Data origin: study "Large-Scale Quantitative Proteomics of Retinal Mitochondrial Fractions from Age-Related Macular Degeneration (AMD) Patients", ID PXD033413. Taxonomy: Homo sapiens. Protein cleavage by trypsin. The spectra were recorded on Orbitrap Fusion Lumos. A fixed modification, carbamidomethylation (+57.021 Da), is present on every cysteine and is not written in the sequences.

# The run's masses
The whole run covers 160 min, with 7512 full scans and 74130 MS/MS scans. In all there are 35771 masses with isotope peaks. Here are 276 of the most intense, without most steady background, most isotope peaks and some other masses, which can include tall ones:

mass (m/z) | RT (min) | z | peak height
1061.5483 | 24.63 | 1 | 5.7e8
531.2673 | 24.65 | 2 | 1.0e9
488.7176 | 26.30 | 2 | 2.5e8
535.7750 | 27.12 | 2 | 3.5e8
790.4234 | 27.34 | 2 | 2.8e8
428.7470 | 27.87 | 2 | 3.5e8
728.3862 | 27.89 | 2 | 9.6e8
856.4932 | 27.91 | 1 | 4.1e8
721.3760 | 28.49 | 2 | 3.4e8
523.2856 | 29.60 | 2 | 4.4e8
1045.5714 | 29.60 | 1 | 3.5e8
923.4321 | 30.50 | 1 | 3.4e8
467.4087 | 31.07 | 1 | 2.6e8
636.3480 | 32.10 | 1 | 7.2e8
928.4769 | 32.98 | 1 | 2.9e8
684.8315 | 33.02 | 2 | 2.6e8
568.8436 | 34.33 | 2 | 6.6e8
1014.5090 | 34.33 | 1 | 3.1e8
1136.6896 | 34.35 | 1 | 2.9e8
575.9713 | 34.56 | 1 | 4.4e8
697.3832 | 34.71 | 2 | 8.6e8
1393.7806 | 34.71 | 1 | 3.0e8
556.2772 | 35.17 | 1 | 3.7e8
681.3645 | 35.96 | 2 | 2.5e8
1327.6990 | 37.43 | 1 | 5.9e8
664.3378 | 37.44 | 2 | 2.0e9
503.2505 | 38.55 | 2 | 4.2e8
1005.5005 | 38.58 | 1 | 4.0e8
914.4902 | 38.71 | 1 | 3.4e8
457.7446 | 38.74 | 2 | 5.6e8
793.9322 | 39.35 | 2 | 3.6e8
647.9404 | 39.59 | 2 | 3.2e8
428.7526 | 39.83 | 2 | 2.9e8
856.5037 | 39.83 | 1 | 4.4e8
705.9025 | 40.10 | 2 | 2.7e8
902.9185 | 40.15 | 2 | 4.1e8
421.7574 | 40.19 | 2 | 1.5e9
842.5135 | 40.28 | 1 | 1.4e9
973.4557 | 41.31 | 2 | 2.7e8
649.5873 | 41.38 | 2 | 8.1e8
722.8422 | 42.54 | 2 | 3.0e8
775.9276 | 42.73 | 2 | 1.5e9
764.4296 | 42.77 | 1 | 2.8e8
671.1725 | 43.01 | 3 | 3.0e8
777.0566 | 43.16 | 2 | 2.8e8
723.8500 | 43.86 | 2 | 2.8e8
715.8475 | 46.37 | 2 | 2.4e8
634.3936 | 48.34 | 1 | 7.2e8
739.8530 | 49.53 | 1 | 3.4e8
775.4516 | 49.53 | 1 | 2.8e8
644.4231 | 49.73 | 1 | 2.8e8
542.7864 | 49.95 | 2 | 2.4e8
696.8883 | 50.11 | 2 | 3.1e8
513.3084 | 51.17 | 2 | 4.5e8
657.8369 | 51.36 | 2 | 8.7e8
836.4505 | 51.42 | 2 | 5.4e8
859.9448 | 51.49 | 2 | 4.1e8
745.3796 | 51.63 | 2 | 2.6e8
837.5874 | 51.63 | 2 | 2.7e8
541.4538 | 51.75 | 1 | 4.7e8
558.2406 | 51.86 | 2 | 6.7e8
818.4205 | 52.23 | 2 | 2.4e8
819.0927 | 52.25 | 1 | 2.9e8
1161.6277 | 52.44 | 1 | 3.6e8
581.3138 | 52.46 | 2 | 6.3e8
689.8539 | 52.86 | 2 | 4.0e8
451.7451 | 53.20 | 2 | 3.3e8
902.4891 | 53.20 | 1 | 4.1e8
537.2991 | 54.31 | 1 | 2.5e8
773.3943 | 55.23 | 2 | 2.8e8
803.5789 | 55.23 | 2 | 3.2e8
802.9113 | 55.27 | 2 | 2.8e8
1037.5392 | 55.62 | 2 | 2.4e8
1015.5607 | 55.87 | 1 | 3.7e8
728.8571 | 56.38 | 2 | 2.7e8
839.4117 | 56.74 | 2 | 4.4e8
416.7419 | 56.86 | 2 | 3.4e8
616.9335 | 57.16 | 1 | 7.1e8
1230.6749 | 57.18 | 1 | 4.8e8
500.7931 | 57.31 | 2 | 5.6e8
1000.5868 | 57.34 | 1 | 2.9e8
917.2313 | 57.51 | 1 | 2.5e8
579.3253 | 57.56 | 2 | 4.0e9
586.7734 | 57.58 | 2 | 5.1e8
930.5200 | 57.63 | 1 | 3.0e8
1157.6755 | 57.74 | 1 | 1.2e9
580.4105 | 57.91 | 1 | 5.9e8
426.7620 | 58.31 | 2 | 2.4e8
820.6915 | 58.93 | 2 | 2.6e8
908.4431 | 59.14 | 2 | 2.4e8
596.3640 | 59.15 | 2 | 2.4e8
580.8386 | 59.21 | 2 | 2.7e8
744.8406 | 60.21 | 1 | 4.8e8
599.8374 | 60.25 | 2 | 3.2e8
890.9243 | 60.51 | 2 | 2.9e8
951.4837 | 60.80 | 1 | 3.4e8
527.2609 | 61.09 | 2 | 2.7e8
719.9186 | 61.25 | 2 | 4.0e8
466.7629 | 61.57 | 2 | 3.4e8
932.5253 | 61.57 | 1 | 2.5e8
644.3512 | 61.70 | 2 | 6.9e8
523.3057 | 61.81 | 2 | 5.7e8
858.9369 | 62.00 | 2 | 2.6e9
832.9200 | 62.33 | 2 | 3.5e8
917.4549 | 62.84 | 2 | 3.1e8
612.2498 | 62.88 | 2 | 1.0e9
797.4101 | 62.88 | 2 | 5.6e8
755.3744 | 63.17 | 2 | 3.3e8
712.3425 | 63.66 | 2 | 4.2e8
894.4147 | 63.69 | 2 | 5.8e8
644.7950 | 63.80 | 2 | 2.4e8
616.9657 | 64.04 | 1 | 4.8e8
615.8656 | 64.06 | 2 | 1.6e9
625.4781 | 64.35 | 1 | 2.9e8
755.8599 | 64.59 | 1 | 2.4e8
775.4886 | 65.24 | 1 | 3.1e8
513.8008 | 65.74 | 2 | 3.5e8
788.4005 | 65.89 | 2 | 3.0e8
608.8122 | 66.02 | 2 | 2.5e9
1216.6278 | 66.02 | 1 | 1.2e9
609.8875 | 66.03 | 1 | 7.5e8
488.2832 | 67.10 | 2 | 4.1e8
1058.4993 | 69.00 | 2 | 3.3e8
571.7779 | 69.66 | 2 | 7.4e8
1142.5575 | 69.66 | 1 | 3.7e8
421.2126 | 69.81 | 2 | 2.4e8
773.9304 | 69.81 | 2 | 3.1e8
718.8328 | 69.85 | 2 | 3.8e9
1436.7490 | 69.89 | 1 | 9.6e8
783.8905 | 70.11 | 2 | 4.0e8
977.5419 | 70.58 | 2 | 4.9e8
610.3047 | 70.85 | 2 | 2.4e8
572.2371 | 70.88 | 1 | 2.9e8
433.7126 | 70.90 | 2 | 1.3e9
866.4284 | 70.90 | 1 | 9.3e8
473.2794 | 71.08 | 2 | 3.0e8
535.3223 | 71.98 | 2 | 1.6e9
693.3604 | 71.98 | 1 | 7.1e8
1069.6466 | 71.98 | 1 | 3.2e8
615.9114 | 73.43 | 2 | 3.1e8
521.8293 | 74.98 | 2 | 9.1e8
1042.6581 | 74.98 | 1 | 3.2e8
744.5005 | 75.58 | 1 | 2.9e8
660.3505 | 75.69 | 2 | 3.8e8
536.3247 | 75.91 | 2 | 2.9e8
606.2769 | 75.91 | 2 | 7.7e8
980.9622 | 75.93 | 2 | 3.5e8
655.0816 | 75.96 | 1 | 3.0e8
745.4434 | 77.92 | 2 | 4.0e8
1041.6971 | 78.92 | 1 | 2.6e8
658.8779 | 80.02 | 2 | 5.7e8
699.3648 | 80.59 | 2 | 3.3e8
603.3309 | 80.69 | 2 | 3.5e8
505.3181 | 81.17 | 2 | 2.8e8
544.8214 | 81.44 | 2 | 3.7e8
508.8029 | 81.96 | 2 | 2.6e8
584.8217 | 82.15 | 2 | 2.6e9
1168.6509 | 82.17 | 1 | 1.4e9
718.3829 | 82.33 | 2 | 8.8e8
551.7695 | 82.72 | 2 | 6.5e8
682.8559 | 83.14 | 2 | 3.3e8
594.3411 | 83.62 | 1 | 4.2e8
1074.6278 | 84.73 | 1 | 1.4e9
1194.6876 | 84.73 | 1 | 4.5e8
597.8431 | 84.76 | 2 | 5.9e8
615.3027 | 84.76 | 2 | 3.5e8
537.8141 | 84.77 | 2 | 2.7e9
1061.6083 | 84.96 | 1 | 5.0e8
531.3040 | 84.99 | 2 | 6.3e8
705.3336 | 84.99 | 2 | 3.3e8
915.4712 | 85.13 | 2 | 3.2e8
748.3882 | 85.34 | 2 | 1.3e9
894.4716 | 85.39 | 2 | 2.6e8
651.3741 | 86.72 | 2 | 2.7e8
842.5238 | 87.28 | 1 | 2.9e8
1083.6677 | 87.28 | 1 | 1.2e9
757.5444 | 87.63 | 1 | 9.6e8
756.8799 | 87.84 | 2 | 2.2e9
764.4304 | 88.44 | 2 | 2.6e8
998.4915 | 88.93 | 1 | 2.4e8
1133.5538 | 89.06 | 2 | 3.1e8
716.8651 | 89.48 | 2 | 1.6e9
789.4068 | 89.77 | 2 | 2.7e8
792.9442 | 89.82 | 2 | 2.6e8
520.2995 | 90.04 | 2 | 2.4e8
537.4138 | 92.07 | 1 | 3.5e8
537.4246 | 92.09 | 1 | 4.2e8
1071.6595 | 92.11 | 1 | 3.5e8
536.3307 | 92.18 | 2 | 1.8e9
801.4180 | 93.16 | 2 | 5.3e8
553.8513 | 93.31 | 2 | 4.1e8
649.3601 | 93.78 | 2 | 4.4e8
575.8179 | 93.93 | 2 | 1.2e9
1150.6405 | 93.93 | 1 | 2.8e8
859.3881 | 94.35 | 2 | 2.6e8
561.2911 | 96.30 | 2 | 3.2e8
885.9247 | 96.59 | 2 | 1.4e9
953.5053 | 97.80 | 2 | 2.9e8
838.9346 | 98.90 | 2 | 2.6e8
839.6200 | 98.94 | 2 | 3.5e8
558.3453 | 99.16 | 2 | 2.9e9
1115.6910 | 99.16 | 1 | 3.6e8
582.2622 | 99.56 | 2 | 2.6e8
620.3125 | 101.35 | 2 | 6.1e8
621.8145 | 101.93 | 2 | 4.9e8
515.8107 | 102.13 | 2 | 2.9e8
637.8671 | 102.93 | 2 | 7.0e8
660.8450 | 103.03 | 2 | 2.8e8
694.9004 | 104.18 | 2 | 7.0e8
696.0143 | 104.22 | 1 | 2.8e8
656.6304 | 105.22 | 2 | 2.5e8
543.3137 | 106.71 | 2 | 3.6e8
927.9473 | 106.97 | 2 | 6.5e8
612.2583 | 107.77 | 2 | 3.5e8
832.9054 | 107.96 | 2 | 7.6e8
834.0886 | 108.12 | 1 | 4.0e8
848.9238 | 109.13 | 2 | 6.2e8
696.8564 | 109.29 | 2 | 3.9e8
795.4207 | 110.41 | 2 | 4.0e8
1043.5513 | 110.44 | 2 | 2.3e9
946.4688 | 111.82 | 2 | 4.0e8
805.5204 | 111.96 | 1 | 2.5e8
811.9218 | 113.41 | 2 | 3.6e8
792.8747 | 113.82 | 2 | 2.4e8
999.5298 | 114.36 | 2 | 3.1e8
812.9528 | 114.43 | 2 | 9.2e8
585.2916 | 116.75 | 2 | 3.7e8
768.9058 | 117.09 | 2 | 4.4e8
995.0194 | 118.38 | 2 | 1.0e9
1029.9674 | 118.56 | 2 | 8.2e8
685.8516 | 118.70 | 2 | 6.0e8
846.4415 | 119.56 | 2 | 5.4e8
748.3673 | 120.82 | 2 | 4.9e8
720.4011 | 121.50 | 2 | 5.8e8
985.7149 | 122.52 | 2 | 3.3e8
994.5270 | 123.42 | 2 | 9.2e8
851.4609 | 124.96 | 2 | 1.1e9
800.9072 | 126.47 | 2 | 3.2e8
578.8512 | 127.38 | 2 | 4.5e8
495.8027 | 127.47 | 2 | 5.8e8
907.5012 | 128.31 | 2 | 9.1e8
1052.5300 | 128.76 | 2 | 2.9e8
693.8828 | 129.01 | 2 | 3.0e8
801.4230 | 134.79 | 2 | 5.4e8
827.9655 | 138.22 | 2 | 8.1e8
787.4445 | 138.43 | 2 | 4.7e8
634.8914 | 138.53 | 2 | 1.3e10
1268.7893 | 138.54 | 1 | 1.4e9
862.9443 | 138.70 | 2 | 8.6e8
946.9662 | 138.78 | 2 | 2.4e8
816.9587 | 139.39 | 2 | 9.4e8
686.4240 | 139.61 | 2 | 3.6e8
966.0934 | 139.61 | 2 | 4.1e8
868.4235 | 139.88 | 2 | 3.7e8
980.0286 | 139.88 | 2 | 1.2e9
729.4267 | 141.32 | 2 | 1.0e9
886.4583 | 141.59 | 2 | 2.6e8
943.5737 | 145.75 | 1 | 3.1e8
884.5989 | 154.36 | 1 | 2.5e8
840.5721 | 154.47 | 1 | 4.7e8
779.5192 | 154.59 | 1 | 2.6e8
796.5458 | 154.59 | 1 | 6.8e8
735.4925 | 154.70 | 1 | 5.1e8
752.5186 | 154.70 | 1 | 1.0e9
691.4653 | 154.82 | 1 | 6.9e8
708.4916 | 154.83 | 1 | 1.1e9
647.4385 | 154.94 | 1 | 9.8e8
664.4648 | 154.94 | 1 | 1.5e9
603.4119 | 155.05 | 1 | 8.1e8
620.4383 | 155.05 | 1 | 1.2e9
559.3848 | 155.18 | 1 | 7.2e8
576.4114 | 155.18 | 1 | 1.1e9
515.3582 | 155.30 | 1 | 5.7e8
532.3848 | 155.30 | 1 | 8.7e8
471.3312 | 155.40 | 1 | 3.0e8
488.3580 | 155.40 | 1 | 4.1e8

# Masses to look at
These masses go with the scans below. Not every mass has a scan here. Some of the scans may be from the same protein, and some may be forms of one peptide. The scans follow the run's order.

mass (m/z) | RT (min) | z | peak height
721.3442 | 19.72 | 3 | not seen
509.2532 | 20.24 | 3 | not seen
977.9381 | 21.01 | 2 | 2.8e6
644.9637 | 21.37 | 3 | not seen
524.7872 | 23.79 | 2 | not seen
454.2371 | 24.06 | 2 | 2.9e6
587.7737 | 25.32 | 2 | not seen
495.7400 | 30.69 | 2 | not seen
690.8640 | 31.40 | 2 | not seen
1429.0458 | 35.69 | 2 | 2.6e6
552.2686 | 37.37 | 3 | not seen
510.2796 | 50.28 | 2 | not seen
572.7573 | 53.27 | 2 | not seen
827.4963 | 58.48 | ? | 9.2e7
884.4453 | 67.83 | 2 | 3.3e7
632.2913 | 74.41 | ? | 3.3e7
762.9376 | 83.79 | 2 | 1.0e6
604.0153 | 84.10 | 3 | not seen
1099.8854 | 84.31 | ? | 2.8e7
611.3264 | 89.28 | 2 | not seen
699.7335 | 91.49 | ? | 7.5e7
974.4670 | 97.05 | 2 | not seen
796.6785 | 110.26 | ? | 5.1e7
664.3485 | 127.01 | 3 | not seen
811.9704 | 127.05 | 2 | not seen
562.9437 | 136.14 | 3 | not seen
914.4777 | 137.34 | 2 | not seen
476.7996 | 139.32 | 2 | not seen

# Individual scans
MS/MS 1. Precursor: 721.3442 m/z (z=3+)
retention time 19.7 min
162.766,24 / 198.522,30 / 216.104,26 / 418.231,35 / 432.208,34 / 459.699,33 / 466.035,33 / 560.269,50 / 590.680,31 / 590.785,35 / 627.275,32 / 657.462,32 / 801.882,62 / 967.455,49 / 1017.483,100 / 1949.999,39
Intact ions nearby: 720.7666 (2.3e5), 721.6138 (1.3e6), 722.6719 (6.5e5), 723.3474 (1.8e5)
Assignment: TKSDGAPASDSKPGSSEAAPSSK, probability 60%; none of these, probability 40%
Protein: Brain acid soluble protein 1 (BASP1, P80723), if the peptide is right
What each peak is:
- 418.231: y(4)
- 1017.483: y(11)
- 432.208: b(4)
- 560.269: b(6)
- 801.882: b(17)(2+)

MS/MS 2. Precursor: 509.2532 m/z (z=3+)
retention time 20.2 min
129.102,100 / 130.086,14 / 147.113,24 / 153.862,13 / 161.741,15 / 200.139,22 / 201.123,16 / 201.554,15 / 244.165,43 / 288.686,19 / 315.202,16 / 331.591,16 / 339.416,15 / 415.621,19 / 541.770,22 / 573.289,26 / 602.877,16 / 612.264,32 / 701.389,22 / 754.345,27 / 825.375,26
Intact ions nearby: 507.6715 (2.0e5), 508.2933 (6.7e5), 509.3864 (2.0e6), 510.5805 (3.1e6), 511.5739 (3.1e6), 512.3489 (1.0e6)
Assignment: EGEKD(-h2o)AAAAKEEAPK, probability 55%; E(-h2o)GEKDAAAAKEEAPK, probability 15%; EGE(-h2o)KDAAAAKEEAPK, probability 15%; none of these, probability 15%
Too few site-determining ions to place the modification firmly.
Protein: Brain acid soluble protein 1 (BASP1, P80723)
What each peak is for the first candidate:
- 147.113: y(1)
- 244.165: y(2)
- 315.202: y(3)
- 573.289: y(5)
- 701.389: y(6)
- 612.264: b(6)
- 754.345: b(8)
- 825.375: b(9)
- 541.770: b(11)(2+)
- 129.102: y(1)-18
- 130.086: y(1)-17
- 200.139: int(AK)

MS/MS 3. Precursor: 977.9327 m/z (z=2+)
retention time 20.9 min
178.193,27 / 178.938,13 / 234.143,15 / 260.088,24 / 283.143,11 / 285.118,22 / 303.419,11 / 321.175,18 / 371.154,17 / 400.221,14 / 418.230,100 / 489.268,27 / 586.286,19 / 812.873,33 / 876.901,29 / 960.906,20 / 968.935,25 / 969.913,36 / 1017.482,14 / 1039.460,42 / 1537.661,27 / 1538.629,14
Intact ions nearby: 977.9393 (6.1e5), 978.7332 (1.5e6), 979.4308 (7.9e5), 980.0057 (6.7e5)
Assignment: SDGAPASDSKPGSSEAAPSSK, carrying a sodium ion in place of a proton (+21.982 Da) at an undetermined site, probability 40%; none of these, probability 60%
Protein: Brain acid soluble protein 1 (BASP1, P80723), if the peptide is right
What each peak is:
- 234.143: y(2)
- 321.175: y(3)
- 418.230: y(4)
- 489.268: y(5)
- 1039.460: y(11)
- 812.873: y(17)(2+)
- 876.901: y(19)(2+)
- 260.088: b(3)
- 1537.661: b(17)
- 400.221: y(4)-18
- 968.935: parent-18(2+)
- 371.154: int(PASD)
- 586.286: int(PASDSK)

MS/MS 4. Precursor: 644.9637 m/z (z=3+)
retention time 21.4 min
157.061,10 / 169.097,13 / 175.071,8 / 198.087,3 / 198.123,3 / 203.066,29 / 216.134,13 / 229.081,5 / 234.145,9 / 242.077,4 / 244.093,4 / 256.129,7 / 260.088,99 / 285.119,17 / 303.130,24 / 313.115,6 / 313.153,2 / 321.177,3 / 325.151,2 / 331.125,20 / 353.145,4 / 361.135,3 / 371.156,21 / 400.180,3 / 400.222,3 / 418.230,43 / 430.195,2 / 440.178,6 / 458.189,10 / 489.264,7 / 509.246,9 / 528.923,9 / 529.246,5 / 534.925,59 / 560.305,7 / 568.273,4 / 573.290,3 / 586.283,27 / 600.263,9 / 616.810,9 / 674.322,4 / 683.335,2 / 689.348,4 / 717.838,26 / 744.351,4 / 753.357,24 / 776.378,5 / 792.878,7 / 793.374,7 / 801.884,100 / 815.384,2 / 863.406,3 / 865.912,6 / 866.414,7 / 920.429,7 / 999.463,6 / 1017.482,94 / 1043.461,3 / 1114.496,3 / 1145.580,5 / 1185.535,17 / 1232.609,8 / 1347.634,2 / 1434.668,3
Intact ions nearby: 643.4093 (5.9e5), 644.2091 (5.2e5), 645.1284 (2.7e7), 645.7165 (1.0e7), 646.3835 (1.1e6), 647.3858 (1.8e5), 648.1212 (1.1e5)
Assignment: SDGAPASDSKPGSSEAAPSSK, probability 99%
Protein: Brain acid soluble protein 1 (BASP1, P80723)
What each peak is:
- 234.145: y(2)
- 321.177: y(3)
- 418.230: y(4)
- 489.264: y(5)
- 560.305: y(6)
- 689.348: y(7)
- 776.378: y(8)
- 863.406: y(9)
- 920.429: y(10)
- 1017.482: y(11)
- 509.246: y(11)(2+)
- 1145.580: y(12)
- 573.290: y(12)(2+)
- 1232.609: y(13)
- 616.810: y(13)(2+)
- 1347.634: y(14)
- 674.322: y(14)(2+)
- 1434.668: y(15)
- 717.838: y(15)(2+)
- 753.357: y(16)(2+)
- 801.884: y(17)(2+)
- 865.912: y(19)(2+)
- 203.066: b(2)
- 260.088: b(3)
- 331.125: b(4)
- 216.134: y(2)-18
- 400.222: y(4)-18
- 744.351: y(16)-18(2+)
- 792.878: y(17)-18(2+)
- 793.374: y(17)-17(2+)
- 242.077: b(3)-18
- 313.115: b(4)-18
- 175.071: a(2)
- 303.130: a(4)
- 169.097: int(AP)
- 244.093: int(DGA)
- 256.129: int(PAS)
- 361.135: int(ASDS)
- 371.156: int(PASD)
- 458.189: int(PASDS)
- 586.283: int(PASDSK)
- 866.414: y(19)(2+) isotope

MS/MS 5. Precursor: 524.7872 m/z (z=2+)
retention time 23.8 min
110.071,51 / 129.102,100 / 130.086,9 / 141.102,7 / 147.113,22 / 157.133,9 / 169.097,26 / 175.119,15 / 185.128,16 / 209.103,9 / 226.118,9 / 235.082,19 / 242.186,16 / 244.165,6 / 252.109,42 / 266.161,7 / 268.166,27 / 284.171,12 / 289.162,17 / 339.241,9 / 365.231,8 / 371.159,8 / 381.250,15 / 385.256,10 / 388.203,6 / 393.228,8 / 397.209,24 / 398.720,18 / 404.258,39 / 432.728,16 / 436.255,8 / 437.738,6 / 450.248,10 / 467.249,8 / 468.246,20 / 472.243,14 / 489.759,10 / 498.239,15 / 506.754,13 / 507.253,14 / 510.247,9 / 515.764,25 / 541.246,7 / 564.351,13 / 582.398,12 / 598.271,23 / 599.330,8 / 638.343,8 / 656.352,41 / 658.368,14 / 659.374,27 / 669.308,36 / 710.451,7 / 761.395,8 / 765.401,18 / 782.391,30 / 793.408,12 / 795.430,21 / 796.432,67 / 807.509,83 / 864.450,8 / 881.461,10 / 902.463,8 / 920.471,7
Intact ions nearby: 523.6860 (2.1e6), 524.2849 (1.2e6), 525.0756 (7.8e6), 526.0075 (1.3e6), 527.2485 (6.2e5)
Assignment: LAAHGPAFHK, probability 99%
Protein: Bis(5'-adenosyl)-triphosphatase ENPP4 (ENPP4, Q9Y6X5)
What each peak is:
- 147.113: y(1)
- 284.171: y(2)
- 599.330: y(5)
- 656.352: y(6)
- 793.408: y(7)
- 397.209: y(7)(2+)
- 864.450: y(8)
- 432.728: y(8)(2+)
- 468.246: y(9)(2+)
- 185.128: b(2)
- 393.228: b(4)
- 450.248: b(5)
- 765.401: b(8)
- 902.463: b(9)
- 129.102: y(1)-18
- 130.086: y(1)-17
- 266.161: y(2)-18
- 157.133: a(2)
- 365.231: a(4)
- 226.118: int(GPA)
- 110.071: imm(H)

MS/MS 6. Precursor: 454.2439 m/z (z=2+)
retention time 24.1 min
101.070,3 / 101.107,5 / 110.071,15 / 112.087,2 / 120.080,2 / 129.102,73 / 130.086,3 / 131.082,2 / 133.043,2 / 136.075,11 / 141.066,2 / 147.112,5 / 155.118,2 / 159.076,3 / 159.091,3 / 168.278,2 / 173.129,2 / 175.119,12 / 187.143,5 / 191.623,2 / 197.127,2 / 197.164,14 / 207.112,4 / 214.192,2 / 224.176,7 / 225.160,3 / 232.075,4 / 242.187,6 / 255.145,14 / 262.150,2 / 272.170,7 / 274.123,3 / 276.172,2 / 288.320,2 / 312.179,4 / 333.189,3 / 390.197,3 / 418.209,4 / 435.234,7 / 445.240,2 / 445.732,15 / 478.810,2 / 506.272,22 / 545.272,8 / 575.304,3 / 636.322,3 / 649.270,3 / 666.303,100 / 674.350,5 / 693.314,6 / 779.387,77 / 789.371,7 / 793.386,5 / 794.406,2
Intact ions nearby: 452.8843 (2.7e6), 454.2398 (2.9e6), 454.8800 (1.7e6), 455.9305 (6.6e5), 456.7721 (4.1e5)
Assignment: KLCAYPR, probability 99%
Protein: Testis-expressed protein 264 (TEX264, Q9Y6I9)
What each peak is:
- 175.119: y(1)
- 272.170: y(2)
- 435.234: y(3)
- 506.272: y(4)
- 666.303: y(5)
- 779.387: y(6)
- 390.197: y(6)(2+)
- 242.187: b(2)
- 636.322: b(5)
- 255.145: y(2)-17
- 418.209: y(3)-17
- 649.270: y(5)-17
- 224.176: b(2)-18
- 225.160: b(2)-17
- 101.107: a(1)
- 214.192: a(2)
- 445.240: parent-18(2+)
- 445.732: parent-17(2+)
- 232.075: int(CA)
- 274.123: int(LC)
- 112.087: imm(R-17)
- 133.043: imm(C(cam))
- 136.075: imm(Y)

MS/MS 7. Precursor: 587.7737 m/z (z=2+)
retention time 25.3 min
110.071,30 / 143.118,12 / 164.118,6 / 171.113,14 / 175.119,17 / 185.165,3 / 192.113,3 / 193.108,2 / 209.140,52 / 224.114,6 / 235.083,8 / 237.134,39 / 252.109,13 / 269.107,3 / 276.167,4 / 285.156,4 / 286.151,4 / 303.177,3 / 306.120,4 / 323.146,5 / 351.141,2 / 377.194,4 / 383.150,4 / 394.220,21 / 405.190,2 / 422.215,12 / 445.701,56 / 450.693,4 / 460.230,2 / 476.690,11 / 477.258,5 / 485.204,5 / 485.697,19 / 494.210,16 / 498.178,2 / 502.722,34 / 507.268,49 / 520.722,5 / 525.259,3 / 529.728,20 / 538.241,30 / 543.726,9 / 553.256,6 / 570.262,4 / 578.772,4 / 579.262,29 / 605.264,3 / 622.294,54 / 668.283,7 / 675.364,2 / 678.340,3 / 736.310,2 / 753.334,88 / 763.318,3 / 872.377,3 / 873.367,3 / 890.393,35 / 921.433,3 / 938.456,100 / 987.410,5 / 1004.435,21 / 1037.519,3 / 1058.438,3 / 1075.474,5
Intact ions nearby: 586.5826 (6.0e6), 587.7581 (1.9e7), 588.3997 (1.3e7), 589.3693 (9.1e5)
Assignment: VANHMDGFQR, probability 99%
Protein: Phosphatidylinositol-3-phosphatase SAC1 (SACM1L, Q9NTJ5)
What each peak is:
- 175.119: y(1)
- 303.177: y(2)
- 507.268: y(4)
- 622.294: y(5)
- 753.334: y(6)
- 890.393: y(7)
- 445.701: y(7)(2+)
- 1004.435: y(8)
- 502.722: y(8)(2+)
- 1075.474: y(9)
- 538.241: y(9)(2+)
- 171.113: b(2)
- 285.156: b(3)
- 422.215: b(4)
- 553.256: b(5)
- 668.283: b(6)
- 872.377: b(8)
- 286.151: y(2)-17
- 605.264: y(5)-17
- 736.310: y(6)-17
- 873.367: y(7)-17
- 987.410: y(8)-17
- 494.210: y(8)-17(2+)
- 1058.438: y(9)-17
- 529.728: y(9)-17(2+)
- 405.190: b(4)-17
- 143.118: a(2)
- 394.220: a(4)
- 525.259: a(5)
- 578.772: parent-18(2+)
- 579.262: parent-17(2+)
- 224.114: int(NH-28)
- 252.109: int(NH)
- 269.107: int(HM)
- 323.146: int(ANH)
- 383.150: int(NHM)
- 498.178: int(NHMD)
- 110.071: imm(H)

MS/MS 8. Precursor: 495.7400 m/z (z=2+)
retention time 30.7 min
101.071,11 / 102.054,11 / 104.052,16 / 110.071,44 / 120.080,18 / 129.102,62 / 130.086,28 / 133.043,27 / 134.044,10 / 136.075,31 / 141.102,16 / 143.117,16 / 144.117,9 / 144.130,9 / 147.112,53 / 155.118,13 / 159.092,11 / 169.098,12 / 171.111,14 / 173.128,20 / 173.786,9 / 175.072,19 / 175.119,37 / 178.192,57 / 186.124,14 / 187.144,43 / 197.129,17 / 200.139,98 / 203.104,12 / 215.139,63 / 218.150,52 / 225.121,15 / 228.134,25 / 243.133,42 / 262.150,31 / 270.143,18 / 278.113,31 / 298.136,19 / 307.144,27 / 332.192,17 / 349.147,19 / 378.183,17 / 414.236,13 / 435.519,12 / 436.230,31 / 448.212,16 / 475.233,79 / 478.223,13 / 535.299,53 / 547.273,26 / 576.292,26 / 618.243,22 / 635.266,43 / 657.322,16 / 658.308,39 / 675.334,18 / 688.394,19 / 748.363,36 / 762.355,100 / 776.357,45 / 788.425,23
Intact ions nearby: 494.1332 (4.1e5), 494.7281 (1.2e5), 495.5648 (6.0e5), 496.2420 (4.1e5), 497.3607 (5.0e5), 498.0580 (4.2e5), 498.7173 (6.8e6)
Assignment: ELICPACK, probability 99%
Protein: E3 ubiquitin-protein ligase TRIM36 (TRIM36, Q9NQ86)
What each peak is:
- 147.112: y(1)
- 307.144: y(2)
- 378.183: y(3)
- 475.233: y(4)
- 635.266: y(5)
- 748.363: y(6)
- 243.133: b(2)
- 129.102: y(1)-18
- 130.086: y(1)-17
- 618.243: y(5)-17
- 225.121: b(2)-18
- 102.054: a(1)
- 215.139: a(2)
- 133.043: imm(C(cam))

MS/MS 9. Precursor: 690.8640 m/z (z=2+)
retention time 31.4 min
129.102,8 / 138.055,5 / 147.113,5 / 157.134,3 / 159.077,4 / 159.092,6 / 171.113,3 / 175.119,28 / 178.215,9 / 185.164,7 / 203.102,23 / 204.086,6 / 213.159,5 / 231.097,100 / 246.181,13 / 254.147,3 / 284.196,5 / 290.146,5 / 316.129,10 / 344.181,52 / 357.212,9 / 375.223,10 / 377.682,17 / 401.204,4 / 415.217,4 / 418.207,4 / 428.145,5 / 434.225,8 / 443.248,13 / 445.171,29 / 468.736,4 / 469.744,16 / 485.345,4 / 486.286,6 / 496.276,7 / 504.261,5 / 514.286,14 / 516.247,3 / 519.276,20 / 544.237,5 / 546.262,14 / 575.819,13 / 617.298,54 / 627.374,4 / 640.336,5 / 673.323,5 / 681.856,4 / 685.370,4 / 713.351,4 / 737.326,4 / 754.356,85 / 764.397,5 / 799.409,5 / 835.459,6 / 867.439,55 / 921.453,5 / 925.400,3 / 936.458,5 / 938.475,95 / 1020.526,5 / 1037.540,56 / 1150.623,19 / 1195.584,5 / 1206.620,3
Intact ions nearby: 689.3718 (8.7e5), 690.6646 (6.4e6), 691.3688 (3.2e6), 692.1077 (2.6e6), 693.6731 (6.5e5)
Assignment: TEIVALHAQQDR, probability 99%
Protein: Mitochondrial calcium uniporter regulator 1 (MCUR1, Q96AQ8)
What each peak is:
- 175.119: y(1)
- 290.146: y(2)
- 418.207: y(3)
- 546.262: y(4)
- 617.298: y(5)
- 754.356: y(6)
- 377.682: y(6)(2+)
- 867.439: y(7)
- 434.225: y(7)(2+)
- 938.475: y(8)
- 469.744: y(8)(2+)
- 1037.540: y(9)
- 519.276: y(9)(2+)
- 1150.623: y(10)
- 575.819: y(10)(2+)
- 640.336: y(11)(2+)
- 231.097: b(2)
- 344.181: b(3)
- 443.248: b(4)
- 514.286: b(5)
- 627.374: b(6)
- 835.459: b(8)
- 1206.620: b(11)
- 737.326: y(6)-17
- 921.453: y(8)-17
- 1020.526: y(9)-17
- 496.276: b(5)-18
- 203.102: a(2)
- 681.856: parent-18(2+)
- 171.113: int(VA)
- 185.164: int(IV-28)
- 213.159: int(IV)
- 284.196: int(IVA)

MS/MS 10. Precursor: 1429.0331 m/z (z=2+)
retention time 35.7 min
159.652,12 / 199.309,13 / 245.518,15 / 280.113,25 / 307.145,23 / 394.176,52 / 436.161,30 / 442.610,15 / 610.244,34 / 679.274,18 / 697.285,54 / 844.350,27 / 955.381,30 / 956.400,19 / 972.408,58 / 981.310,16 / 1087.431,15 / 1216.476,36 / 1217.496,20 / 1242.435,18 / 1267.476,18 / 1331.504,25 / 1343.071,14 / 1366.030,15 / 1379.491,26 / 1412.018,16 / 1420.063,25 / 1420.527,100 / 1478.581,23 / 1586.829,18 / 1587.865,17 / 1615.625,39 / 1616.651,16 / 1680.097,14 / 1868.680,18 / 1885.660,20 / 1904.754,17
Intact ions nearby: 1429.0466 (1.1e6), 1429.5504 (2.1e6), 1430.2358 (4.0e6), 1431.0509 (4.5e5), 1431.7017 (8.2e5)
Assignment: CFQCDENKCHFDEDQFSSESCK, probability 99%
Protein: Integrin beta-8 (ITGB8, P26012)
What each peak is:
- 307.145: y(2)
- 394.176: y(3)
- 610.244: y(5)
- 697.285: y(6)
- 844.350: y(7)
- 972.408: y(8)
- 1087.431: y(9)
- 1216.476: y(10)
- 1331.504: y(11)
- 1478.581: y(12)
- 1615.625: y(13)
- 436.161: b(3)
- 1242.435: b(9)
- 1379.491: b(10)
- 1885.660: b(14)
- 679.274: y(6)-18
- 955.381: y(8)-17
- 280.113: a(2)
- 1420.527: parent-17(2+)

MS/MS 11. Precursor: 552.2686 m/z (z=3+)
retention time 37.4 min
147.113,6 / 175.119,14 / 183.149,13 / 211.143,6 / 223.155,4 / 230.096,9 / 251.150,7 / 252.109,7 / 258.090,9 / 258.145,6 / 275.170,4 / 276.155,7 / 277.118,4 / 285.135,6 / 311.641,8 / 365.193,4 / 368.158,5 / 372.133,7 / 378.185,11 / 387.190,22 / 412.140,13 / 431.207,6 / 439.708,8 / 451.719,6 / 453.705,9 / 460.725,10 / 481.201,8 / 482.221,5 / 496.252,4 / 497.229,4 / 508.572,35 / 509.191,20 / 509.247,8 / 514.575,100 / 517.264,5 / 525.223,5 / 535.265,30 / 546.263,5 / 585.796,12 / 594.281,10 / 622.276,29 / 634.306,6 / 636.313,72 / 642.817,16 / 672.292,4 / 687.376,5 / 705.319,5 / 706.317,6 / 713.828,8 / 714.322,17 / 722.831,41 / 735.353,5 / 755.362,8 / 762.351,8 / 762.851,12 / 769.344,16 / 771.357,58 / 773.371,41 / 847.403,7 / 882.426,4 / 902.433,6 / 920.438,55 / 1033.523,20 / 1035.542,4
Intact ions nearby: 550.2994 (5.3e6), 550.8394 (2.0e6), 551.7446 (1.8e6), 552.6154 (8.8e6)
Assignment: LPCNHIFHTSCLR, probability 99%
Protein: E3 ubiquitin-protein ligase synoviolin (SYVN1, Q86TM6)
What each peak is:
- 175.119: y(1)
- 535.265: y(4)
- 636.313: y(5)
- 773.371: y(6)
- 387.190: y(6)(2+)
- 920.438: y(7)
- 460.725: y(7)(2+)
- 1033.523: y(8)
- 517.264: y(8)(2+)
- 585.796: y(9)(2+)
- 642.817: y(10)(2+)
- 722.831: y(11)(2+)
- 482.221: y(11)(3+)
- 771.357: y(12)(2+)
- 514.575: y(12)(3+)
- 211.143: b(2)
- 622.276: b(5)
- 311.641: b(5)(2+)
- 735.353: b(6)
- 882.426: b(7)
- 431.207: y(3)-17
- 755.362: y(6)-18
- 378.185: y(6)-18(2+)
- 902.433: y(7)-18
- 451.719: y(7)-18(2+)
- 634.306: y(10)-17(2+)
- 713.828: y(11)-18(2+)
- 714.322: y(11)-17(2+)
- 762.351: y(12)-18(2+)
- 762.851: y(12)-17(2+)
- 183.149: a(2)
- 594.281: a(5)
- 546.263: parent-18(3+)
- 223.155: int(HI-28)
- 230.096: int(PC-28)
- 251.150: int(HI)
- 252.109: int(NH)
- 258.090: int(PC)
- 285.135: int(FH)
- 365.193: int(NHI)
- 372.133: int(PCN)
- 412.140: int(CNH)
- 509.191: int(PCNH)
- 525.223: int(CNHI)
- 769.344: int(PCNHIF)

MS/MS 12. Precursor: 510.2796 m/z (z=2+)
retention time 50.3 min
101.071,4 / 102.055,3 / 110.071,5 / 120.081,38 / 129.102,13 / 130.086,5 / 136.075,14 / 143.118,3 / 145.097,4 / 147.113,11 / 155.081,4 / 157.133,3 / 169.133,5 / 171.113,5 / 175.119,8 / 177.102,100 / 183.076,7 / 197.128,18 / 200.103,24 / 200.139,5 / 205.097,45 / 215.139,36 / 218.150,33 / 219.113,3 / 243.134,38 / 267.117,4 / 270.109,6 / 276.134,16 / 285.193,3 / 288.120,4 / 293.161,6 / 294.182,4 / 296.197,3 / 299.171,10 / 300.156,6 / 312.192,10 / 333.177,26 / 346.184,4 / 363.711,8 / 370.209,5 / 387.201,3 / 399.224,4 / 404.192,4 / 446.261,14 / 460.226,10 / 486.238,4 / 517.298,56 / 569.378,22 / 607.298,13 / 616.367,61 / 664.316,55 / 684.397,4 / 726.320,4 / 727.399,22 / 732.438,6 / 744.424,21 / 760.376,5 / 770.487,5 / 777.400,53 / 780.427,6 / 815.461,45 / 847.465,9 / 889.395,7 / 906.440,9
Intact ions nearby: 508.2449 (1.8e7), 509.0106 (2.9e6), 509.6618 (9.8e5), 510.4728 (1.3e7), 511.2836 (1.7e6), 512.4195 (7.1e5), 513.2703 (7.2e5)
Assignment: GFAQVAIDAK, probability 99%
Protein: DGAT1/2-independent enzyme synthesizing storage lipids (TMEM68, Q96MH6)
What each peak is:
- 147.113: y(1)
- 218.150: y(2)
- 333.177: y(3)
- 446.261: y(4)
- 517.298: y(5)
- 616.367: y(6)
- 744.424: y(7)
- 815.461: y(8)
- 205.097: b(2)
- 276.134: b(3)
- 404.192: b(4)
- 129.102: y(1)-18
- 130.086: y(1)-17
- 200.139: y(2)-18
- 727.399: y(7)-17
- 363.711: y(7)-18(2+)
- 486.238: b(5)-17
- 177.102: a(2)
- 143.118: int(VA-28)
- 171.113: int(VA)
- 200.103: int(AQ)
- 219.113: int(FA)
- 299.171: int(AQV)
- 300.156: int(AID)
- 370.209: int(AQVA)
- 399.224: int(VAID)
- 101.071: imm(Q)
- 120.081: imm(F)
Further peaks fit a co-eluting peptide: LEIGFNGNR [z=2] - y(1) 175.119, b(2) 243.134, y(3) 346.184, y(4) 460.226, y(5) 607.298, y(6) 664.316, y(7) 777.400, y(8) 906.440

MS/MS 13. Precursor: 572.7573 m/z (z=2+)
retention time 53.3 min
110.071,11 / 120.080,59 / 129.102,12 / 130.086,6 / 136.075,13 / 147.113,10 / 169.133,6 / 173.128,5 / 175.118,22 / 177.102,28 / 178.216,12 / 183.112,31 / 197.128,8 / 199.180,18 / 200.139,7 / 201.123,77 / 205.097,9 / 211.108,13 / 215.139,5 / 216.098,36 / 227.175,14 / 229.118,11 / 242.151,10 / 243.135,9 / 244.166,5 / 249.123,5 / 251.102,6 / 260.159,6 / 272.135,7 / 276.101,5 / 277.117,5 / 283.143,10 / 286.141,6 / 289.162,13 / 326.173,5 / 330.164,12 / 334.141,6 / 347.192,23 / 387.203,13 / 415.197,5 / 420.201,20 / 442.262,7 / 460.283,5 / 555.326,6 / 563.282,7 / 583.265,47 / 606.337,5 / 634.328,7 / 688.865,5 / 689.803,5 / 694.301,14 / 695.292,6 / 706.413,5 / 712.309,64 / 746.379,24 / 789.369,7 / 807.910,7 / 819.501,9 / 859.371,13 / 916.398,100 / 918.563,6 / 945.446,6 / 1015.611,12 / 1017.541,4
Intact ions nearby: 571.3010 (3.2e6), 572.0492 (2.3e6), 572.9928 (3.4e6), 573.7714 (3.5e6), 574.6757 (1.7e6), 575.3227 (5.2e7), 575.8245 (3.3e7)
Assignment: EVGFEYMNR, probability 99%
Protein: Peroxisome biogenesis factor 2 (PEX2, P28328)
What each peak is:
- 175.118: y(1)
- 289.162: y(2)
- 420.201: y(3)
- 583.265: y(4)
- 712.309: y(5)
- 859.371: y(6)
- 916.398: y(7)
- 229.118: b(2)
- 286.141: b(3)
- 272.135: y(2)-17
- 694.301: y(5)-18
- 695.292: y(5)-17
- 211.108: b(2)-18
- 415.197: b(4)-18
- 201.123: a(2)
- 177.102: int(GF-28)
- 205.097: int(GF)
- 249.123: int(FE-28)
- 277.117: int(FE)
- 334.141: int(GFE)
- 120.080: imm(F)
- 136.075: imm(Y)

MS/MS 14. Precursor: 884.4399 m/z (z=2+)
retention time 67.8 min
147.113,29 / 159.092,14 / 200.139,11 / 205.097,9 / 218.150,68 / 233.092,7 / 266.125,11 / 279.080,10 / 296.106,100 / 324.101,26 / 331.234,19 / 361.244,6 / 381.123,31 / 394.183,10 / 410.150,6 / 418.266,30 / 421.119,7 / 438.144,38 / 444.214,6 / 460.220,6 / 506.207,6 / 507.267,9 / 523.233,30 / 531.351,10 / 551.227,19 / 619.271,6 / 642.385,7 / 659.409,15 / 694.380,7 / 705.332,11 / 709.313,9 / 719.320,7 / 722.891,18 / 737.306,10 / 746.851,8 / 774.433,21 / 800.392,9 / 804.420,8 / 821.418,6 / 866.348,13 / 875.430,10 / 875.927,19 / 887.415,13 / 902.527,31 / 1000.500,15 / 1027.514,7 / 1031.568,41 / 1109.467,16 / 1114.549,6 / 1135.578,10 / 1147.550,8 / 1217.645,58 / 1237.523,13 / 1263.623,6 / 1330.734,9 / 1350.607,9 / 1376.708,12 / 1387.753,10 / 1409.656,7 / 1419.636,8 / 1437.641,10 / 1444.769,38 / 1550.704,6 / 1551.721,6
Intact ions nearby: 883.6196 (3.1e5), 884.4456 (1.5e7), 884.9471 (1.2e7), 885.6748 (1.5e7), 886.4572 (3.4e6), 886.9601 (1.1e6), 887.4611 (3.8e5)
Assignment: CYGGLWEKDQLSIAK, probability 99%
Protein: Inositol polyphosphate 5-phosphatase K (INPP5K, Q9BT40)
What each peak is:
- 147.113: y(1)
- 218.150: y(2)
- 331.234: y(3)
- 418.266: y(4)
- 531.351: y(5)
- 659.409: y(6)
- 774.433: y(7)
- 902.527: y(8)
- 1031.568: y(9)
- 1217.645: y(10)
- 1330.734: y(11)
- 1387.753: y(12)
- 694.380: y(12)(2+)
- 1444.769: y(13)
- 722.891: y(13)(2+)
- 804.420: y(14)(2+)
- 324.101: b(2)
- 381.123: b(3)
- 438.144: b(4)
- 551.227: b(5)
- 737.306: b(6)
- 866.348: b(7)
- 1109.467: b(9)
- 1237.523: b(10)
- 619.271: b(10)(2+)
- 1350.607: b(11)
- 1437.641: b(12)
- 719.320: b(12)(2+)
- 1550.704: b(13)
- 200.139: y(2)-18
- 642.385: y(6)-17
- 1419.636: b(12)-18
- 296.106: a(2)
- 410.150: a(4)
- 523.233: a(5)
- 709.313: a(6)
- 1409.656: a(12)
- 875.430: parent-18(2+)
- 875.927: parent-17(2+)
- 159.092: imm(W)

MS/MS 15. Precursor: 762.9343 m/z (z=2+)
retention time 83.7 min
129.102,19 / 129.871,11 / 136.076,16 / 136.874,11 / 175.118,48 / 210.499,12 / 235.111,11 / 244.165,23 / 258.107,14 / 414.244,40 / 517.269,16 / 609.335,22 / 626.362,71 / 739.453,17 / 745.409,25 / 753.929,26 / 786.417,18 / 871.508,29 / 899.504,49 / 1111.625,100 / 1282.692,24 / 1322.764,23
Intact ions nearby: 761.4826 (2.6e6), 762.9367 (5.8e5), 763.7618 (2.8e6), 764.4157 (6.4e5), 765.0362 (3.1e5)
Assignment: GISRPFQIPPGSLR, probability 90%
Protein: Inositol polyphosphate 5-phosphatase K (INPP5K, Q9BT40)
What each peak is:
- 175.118: y(1)
- 626.362: y(6)
- 739.453: y(7)
- 1111.625: y(10)
- 414.244: b(4)
- 786.417: b(7)
- 899.504: b(8)
- 609.335: y(6)-17
- 871.508: a(8)
- 753.929: parent-18(2+)

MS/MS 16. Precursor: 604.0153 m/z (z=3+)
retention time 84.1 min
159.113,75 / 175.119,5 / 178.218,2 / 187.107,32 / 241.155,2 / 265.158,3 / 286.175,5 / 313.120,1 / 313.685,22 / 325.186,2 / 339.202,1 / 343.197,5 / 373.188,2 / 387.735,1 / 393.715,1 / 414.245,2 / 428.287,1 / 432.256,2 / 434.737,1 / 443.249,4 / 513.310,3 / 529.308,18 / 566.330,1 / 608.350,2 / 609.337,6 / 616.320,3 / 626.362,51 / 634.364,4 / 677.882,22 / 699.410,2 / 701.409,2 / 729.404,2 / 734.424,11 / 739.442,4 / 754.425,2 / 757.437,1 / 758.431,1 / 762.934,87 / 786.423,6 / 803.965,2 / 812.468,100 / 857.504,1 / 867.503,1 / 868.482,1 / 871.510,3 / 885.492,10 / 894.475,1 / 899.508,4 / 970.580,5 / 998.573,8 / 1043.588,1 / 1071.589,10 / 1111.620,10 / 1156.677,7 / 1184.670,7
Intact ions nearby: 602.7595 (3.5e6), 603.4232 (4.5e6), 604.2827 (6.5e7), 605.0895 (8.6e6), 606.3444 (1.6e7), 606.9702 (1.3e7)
Against scan 15, this peptide measures about 285.17 Da heavier. The peaks in common include scan 15's y(1), y(6), y(7) and y(10). Shifted by that mass: scan 15's b(4) to 699.410 (b(7) here), b(7) to 1071.589 (b(10) here), b(8) to 1184.670 (b(11) here).
Assignment: SVVGISRPFQIPPGSLR, probability 99%
Protein: Inositol polyphosphate 5-phosphatase K (INPP5K, Q9BT40)
What each peak is:
- 175.119: y(1)
- 432.256: y(4)
- 529.308: y(5)
- 265.158: y(5)(2+)
- 626.362: y(6)
- 313.685: y(6)(2+)
- 739.442: y(7)
- 867.503: y(8)
- 1111.620: y(10)
- 634.364: y(11)(2+)
- 677.882: y(12)(2+)
- 734.424: y(13)(2+)
- 762.934: y(14)(2+)
- 812.468: y(15)(2+)
- 187.107: b(2)
- 286.175: b(3)
- 343.197: b(4)
- 699.410: b(7)
- 1071.589: b(10)
- 1184.670: b(11)
- 414.245: y(4)-18
- 608.350: y(6)-18
- 609.337: y(6)-17
- 754.425: y(14)-17(2+)
- 325.186: b(4)-18
- 159.113: a(2)
- 1156.677: a(11)
- 339.202: int(QIP)
- 373.188: int(PFQ)

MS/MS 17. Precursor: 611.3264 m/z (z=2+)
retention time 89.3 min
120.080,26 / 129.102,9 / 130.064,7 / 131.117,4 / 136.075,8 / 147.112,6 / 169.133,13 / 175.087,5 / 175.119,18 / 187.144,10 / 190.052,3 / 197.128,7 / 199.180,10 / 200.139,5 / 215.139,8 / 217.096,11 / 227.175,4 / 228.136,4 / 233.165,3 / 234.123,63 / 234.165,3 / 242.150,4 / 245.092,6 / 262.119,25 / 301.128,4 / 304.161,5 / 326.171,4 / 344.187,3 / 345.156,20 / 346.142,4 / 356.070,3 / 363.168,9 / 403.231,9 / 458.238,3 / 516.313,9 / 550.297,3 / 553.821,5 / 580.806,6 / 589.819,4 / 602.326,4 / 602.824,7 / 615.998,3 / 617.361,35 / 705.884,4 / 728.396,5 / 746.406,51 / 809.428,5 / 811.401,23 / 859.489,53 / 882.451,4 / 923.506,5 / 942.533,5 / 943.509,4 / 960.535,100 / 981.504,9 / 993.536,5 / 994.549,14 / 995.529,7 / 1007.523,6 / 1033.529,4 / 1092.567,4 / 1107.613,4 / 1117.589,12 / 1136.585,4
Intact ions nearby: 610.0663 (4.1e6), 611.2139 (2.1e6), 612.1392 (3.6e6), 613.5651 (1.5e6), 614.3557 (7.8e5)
Assignment: NFTLETIVER, probability 99%
Protein: E3 ubiquitin-protein ligase TRIM36 (TRIM36, Q9NQ86)
What each peak is:
- 175.119: y(1)
- 304.161: y(2)
- 403.231: y(3)
- 516.313: y(4)
- 617.361: y(5)
- 746.406: y(6)
- 859.489: y(7)
- 960.535: y(8)
- 1107.613: y(9)
- 262.119: b(2)
- 363.168: b(3)
- 728.396: y(6)-18
- 942.533: y(8)-18
- 943.509: y(8)-17
- 245.092: b(2)-17
- 345.156: b(3)-18
- 346.142: b(3)-17
- 458.238: b(4)-18
- 234.123: a(2)
- 602.326: parent-18(2+)
- 187.144: int(TL-28)
- 197.128: int(TL-18)
- 215.139: int(TL)
- 120.080: imm(F)

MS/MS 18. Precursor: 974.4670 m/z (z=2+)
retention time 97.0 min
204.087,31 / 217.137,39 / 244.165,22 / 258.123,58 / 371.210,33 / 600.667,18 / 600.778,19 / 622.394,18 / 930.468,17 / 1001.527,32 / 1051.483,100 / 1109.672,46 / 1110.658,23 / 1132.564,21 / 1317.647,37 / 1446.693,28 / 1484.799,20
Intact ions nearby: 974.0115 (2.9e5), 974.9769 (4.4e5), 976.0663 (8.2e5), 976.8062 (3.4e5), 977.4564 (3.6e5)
Assignment: WALMEGQMAQLQESTPK, probability 90%
Protein: Protein FAM234B (FAM234B, A2RU67)
What each peak is:
- 244.165: y(2)
- 1001.527: y(9)
- 1132.564: y(10)
- 1317.647: y(12)
- 1446.693: y(13)
- 258.123: b(2)
- 371.210: b(3)

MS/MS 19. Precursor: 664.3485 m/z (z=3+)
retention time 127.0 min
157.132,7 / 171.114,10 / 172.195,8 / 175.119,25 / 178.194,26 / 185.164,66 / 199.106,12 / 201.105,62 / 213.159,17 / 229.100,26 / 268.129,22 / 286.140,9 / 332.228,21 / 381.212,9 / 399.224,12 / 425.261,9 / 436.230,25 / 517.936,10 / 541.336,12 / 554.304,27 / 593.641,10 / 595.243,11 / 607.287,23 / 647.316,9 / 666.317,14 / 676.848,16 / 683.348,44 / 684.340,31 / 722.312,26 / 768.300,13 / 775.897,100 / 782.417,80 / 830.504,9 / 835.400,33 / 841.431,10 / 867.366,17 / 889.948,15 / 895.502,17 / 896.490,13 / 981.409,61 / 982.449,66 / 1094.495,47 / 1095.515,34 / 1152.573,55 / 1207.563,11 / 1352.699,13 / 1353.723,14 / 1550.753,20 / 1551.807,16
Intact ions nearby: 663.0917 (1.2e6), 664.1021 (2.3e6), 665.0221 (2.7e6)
Assignment: VLPMPTSIGIFLDCDKGK, probability 99%
Protein: E3 ubiquitin-protein ligase TRIM36 (TRIM36, Q9NQ86)
What each peak is:
- 332.228: y(3)
- 607.287: y(5)
- 722.312: y(6)
- 835.400: y(7)
- 1152.573: y(10)
- 1352.699: y(12)
- 676.848: y(12)(2+)
- 775.897: y(14)(2+)
- 841.431: y(15)(2+)
- 889.948: y(16)(2+)
- 213.159: b(2)
- 896.490: b(9)
- 185.164: a(2)
- 268.129: int(PTS-18)
- 286.140: int(PTS)
- 399.224: int(PTSI)

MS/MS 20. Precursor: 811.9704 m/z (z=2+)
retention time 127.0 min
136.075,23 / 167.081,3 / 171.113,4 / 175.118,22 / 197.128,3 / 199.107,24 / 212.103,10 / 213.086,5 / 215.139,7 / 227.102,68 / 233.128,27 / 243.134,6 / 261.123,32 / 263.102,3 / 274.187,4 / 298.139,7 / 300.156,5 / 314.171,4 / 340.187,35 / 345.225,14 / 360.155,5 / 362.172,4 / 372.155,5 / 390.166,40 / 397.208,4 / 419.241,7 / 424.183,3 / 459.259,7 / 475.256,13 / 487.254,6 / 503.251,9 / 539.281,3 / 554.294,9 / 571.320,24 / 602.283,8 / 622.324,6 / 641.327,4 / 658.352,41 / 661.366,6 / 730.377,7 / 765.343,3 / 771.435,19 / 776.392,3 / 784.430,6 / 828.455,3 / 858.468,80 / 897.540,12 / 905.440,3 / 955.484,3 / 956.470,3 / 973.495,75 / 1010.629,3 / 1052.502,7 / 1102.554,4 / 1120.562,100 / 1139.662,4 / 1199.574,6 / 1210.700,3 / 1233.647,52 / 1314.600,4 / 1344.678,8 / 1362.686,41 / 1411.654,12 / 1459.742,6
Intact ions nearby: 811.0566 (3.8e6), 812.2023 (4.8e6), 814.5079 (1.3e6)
Assignment: VAELAELPVDNLVIK, probability 90%
Protein: Spatacsin (SPG11, Q96JI7)
What each peak is:
- 897.540: y(8)
- 1010.629: y(9)
- 1139.662: y(10)
- 1210.700: y(11)
- 171.113: b(2)
- 300.156: b(3)

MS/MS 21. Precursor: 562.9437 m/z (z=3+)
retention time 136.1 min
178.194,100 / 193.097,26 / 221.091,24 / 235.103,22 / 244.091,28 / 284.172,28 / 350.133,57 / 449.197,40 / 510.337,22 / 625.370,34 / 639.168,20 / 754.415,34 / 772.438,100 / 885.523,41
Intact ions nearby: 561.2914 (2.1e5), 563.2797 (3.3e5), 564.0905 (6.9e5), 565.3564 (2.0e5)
Assignment: YNEMTYIFDLLHK, probability 90%
Protein: Spatacsin (SPG11, Q96JI7)
What each peak is:
- 284.172: y(2)
- 510.337: y(4)
- 625.370: y(5)
- 772.438: y(6)
- 885.523: y(7)
- 754.415: y(6)-18
- 244.091: int(NE)

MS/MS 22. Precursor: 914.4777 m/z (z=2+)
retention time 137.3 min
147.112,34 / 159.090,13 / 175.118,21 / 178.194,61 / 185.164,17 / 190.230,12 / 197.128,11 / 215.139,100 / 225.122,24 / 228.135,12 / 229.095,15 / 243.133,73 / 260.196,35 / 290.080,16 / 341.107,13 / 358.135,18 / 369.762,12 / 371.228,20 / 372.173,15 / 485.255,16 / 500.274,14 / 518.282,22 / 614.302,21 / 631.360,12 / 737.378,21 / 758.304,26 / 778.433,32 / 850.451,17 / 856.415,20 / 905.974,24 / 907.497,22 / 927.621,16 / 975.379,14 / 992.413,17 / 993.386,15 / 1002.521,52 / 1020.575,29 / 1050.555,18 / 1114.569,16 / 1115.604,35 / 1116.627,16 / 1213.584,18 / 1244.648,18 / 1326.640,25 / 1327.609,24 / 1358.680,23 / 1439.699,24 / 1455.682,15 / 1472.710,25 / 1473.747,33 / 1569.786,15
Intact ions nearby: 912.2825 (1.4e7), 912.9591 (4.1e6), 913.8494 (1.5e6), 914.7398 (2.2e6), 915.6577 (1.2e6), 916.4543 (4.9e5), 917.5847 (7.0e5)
Assignment: ELINNELSHFLEEIK, probability 99%
Protein: Protein S100-B (S100B, P04271)
What each peak is:
- 147.112: y(1)
- 260.196: y(2)
- 518.282: y(4)
- 631.360: y(5)
- 778.433: y(6)
- 1002.521: y(8)
- 1115.604: y(9)
- 1244.648: y(10)
- 1358.680: y(11)
- 243.133: b(2)
- 1439.699: b(12)
- 371.228: y(3)-18
- 500.274: y(4)-18
- 225.122: b(2)-18
- 215.139: a(2)
- 228.135: int(IN)
- 229.095: int(NN)
- 358.135: int(NNE)
- 372.173: int(LEE)
- 485.255: int(LEEI)

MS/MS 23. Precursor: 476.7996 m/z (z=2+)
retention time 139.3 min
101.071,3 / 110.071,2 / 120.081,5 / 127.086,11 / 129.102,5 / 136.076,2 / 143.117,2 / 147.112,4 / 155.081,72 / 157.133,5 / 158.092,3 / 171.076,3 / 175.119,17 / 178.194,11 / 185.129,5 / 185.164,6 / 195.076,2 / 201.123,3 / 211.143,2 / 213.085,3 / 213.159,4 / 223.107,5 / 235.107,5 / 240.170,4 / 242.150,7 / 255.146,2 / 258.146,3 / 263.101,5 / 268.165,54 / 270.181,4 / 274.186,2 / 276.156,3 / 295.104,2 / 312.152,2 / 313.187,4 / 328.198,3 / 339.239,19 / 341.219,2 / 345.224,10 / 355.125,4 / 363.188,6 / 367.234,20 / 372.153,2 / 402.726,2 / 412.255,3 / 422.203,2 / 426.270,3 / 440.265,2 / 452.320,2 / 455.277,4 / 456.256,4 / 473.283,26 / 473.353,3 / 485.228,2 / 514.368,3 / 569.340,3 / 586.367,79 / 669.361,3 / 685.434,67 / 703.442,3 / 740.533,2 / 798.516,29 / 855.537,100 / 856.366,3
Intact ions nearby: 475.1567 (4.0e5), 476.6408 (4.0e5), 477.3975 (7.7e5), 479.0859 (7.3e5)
Assignment: PGLVIQAVR, probability 99%
Protein: Erlin-2 (ERLIN2, O94905)
What each peak is:
- 175.119: y(1)
- 274.186: y(2)
- 345.224: y(3)
- 473.283: y(4)
- 586.367: y(5)
- 685.434: y(6)
- 798.516: y(7)
- 855.537: y(8)
- 155.081: b(2)
- 268.165: b(3)
- 367.234: b(4)
- 158.092: y(1)-17
- 328.198: y(3)-17
- 456.256: y(4)-17
- 569.340: y(5)-17
- 127.086: a(2)
- 240.170: a(3)
- 339.239: a(4)
- 185.164: int(LV-28)
- 213.159: int(LV)
- 242.150: int(IQ)
- 270.181: int(GLV)
- 313.187: int(IQA)
- 341.219: int(VIQ)
- 412.255: int(VIQA)
- 101.071: imm(Q)

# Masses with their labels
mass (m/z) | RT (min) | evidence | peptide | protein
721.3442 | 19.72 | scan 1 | TKSDGAPASDSKPGSSEAAPSSK (uncertain) | BASP1, if the peptide is right
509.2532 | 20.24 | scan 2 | EGEKD(-h2o)AAAAKEEAPK (site uncertain) | BASP1
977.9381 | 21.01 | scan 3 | SDGAPASDSKPGSSEAAPSSK and a sodium ion in place of a proton (+21.982 Da), position not fixed by the fragments (only a guess) | BASP1, if the peptide is right
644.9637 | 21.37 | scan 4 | SDGAPASDSKPGSSEAAPSSK | BASP1
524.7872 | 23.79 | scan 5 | LAAHGPAFHK | ENPP4
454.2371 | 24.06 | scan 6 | KLCAYPR | TEX264
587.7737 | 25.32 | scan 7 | VANHMDGFQR | SACM1L
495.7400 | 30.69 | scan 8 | ELICPACK | TRIM36
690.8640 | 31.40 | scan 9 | TEIVALHAQQDR | MCUR1
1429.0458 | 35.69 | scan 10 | CFQCDENKCHFDEDQFSSESCK | ITGB8
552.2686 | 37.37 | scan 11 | LPCNHIFHTSCLR | SYVN1
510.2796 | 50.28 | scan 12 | GFAQVAIDAK | TMEM68
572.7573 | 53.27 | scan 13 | EVGFEYMNR | PEX2
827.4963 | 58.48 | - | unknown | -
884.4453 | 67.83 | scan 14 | CYGGLWEKDQLSIAK | INPP5K
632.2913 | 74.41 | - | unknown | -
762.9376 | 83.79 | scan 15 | GISRPFQIPPGSLR | INPP5K
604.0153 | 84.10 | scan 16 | SVVGISRPFQIPPGSLR | INPP5K
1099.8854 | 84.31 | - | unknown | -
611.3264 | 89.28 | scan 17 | NFTLETIVER | TRIM36
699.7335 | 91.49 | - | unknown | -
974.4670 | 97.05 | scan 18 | WALMEGQMAQLQESTPK | FAM234B
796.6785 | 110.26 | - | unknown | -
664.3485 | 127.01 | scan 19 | VLPMPTSIGIFLDCDKGK | TRIM36
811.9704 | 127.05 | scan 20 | VAELAELPVDNLVIK | SPG11
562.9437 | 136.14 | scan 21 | YNEMTYIFDLLHK | SPG11
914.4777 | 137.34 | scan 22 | ELINNELSHFLEEIK | S100B
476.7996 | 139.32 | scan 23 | PGLVIQAVR | ERLIN2

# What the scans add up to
- Scans 2 and 4: 2 peptides of Brain acid soluble protein 1 (BASP1, P80723). These scans cover residues 70-84 and 164-184 of its 227 residues. Scans 1 and 3 may belong here too.
- Scans 8, 17 and 19: 3 peptides of E3 ubiquitin-protein ligase TRIM36 (TRIM36, Q9NQ86). These scans cover residues 30-37, 135-144 and 659-676 of its 728 residues.
- Scans 14, 15 and 16: 3 peptides of Inositol polyphosphate 5-phosphatase K (INPP5K, Q9BT40). These scans cover residues 213-227 and 421-437 of its 448 residues.
- Scans 20 and 21: 2 peptides of Spatacsin (SPG11, Q96JI7). These scans cover residues 1692-1706 and 2169-2181 of its 2443 residues.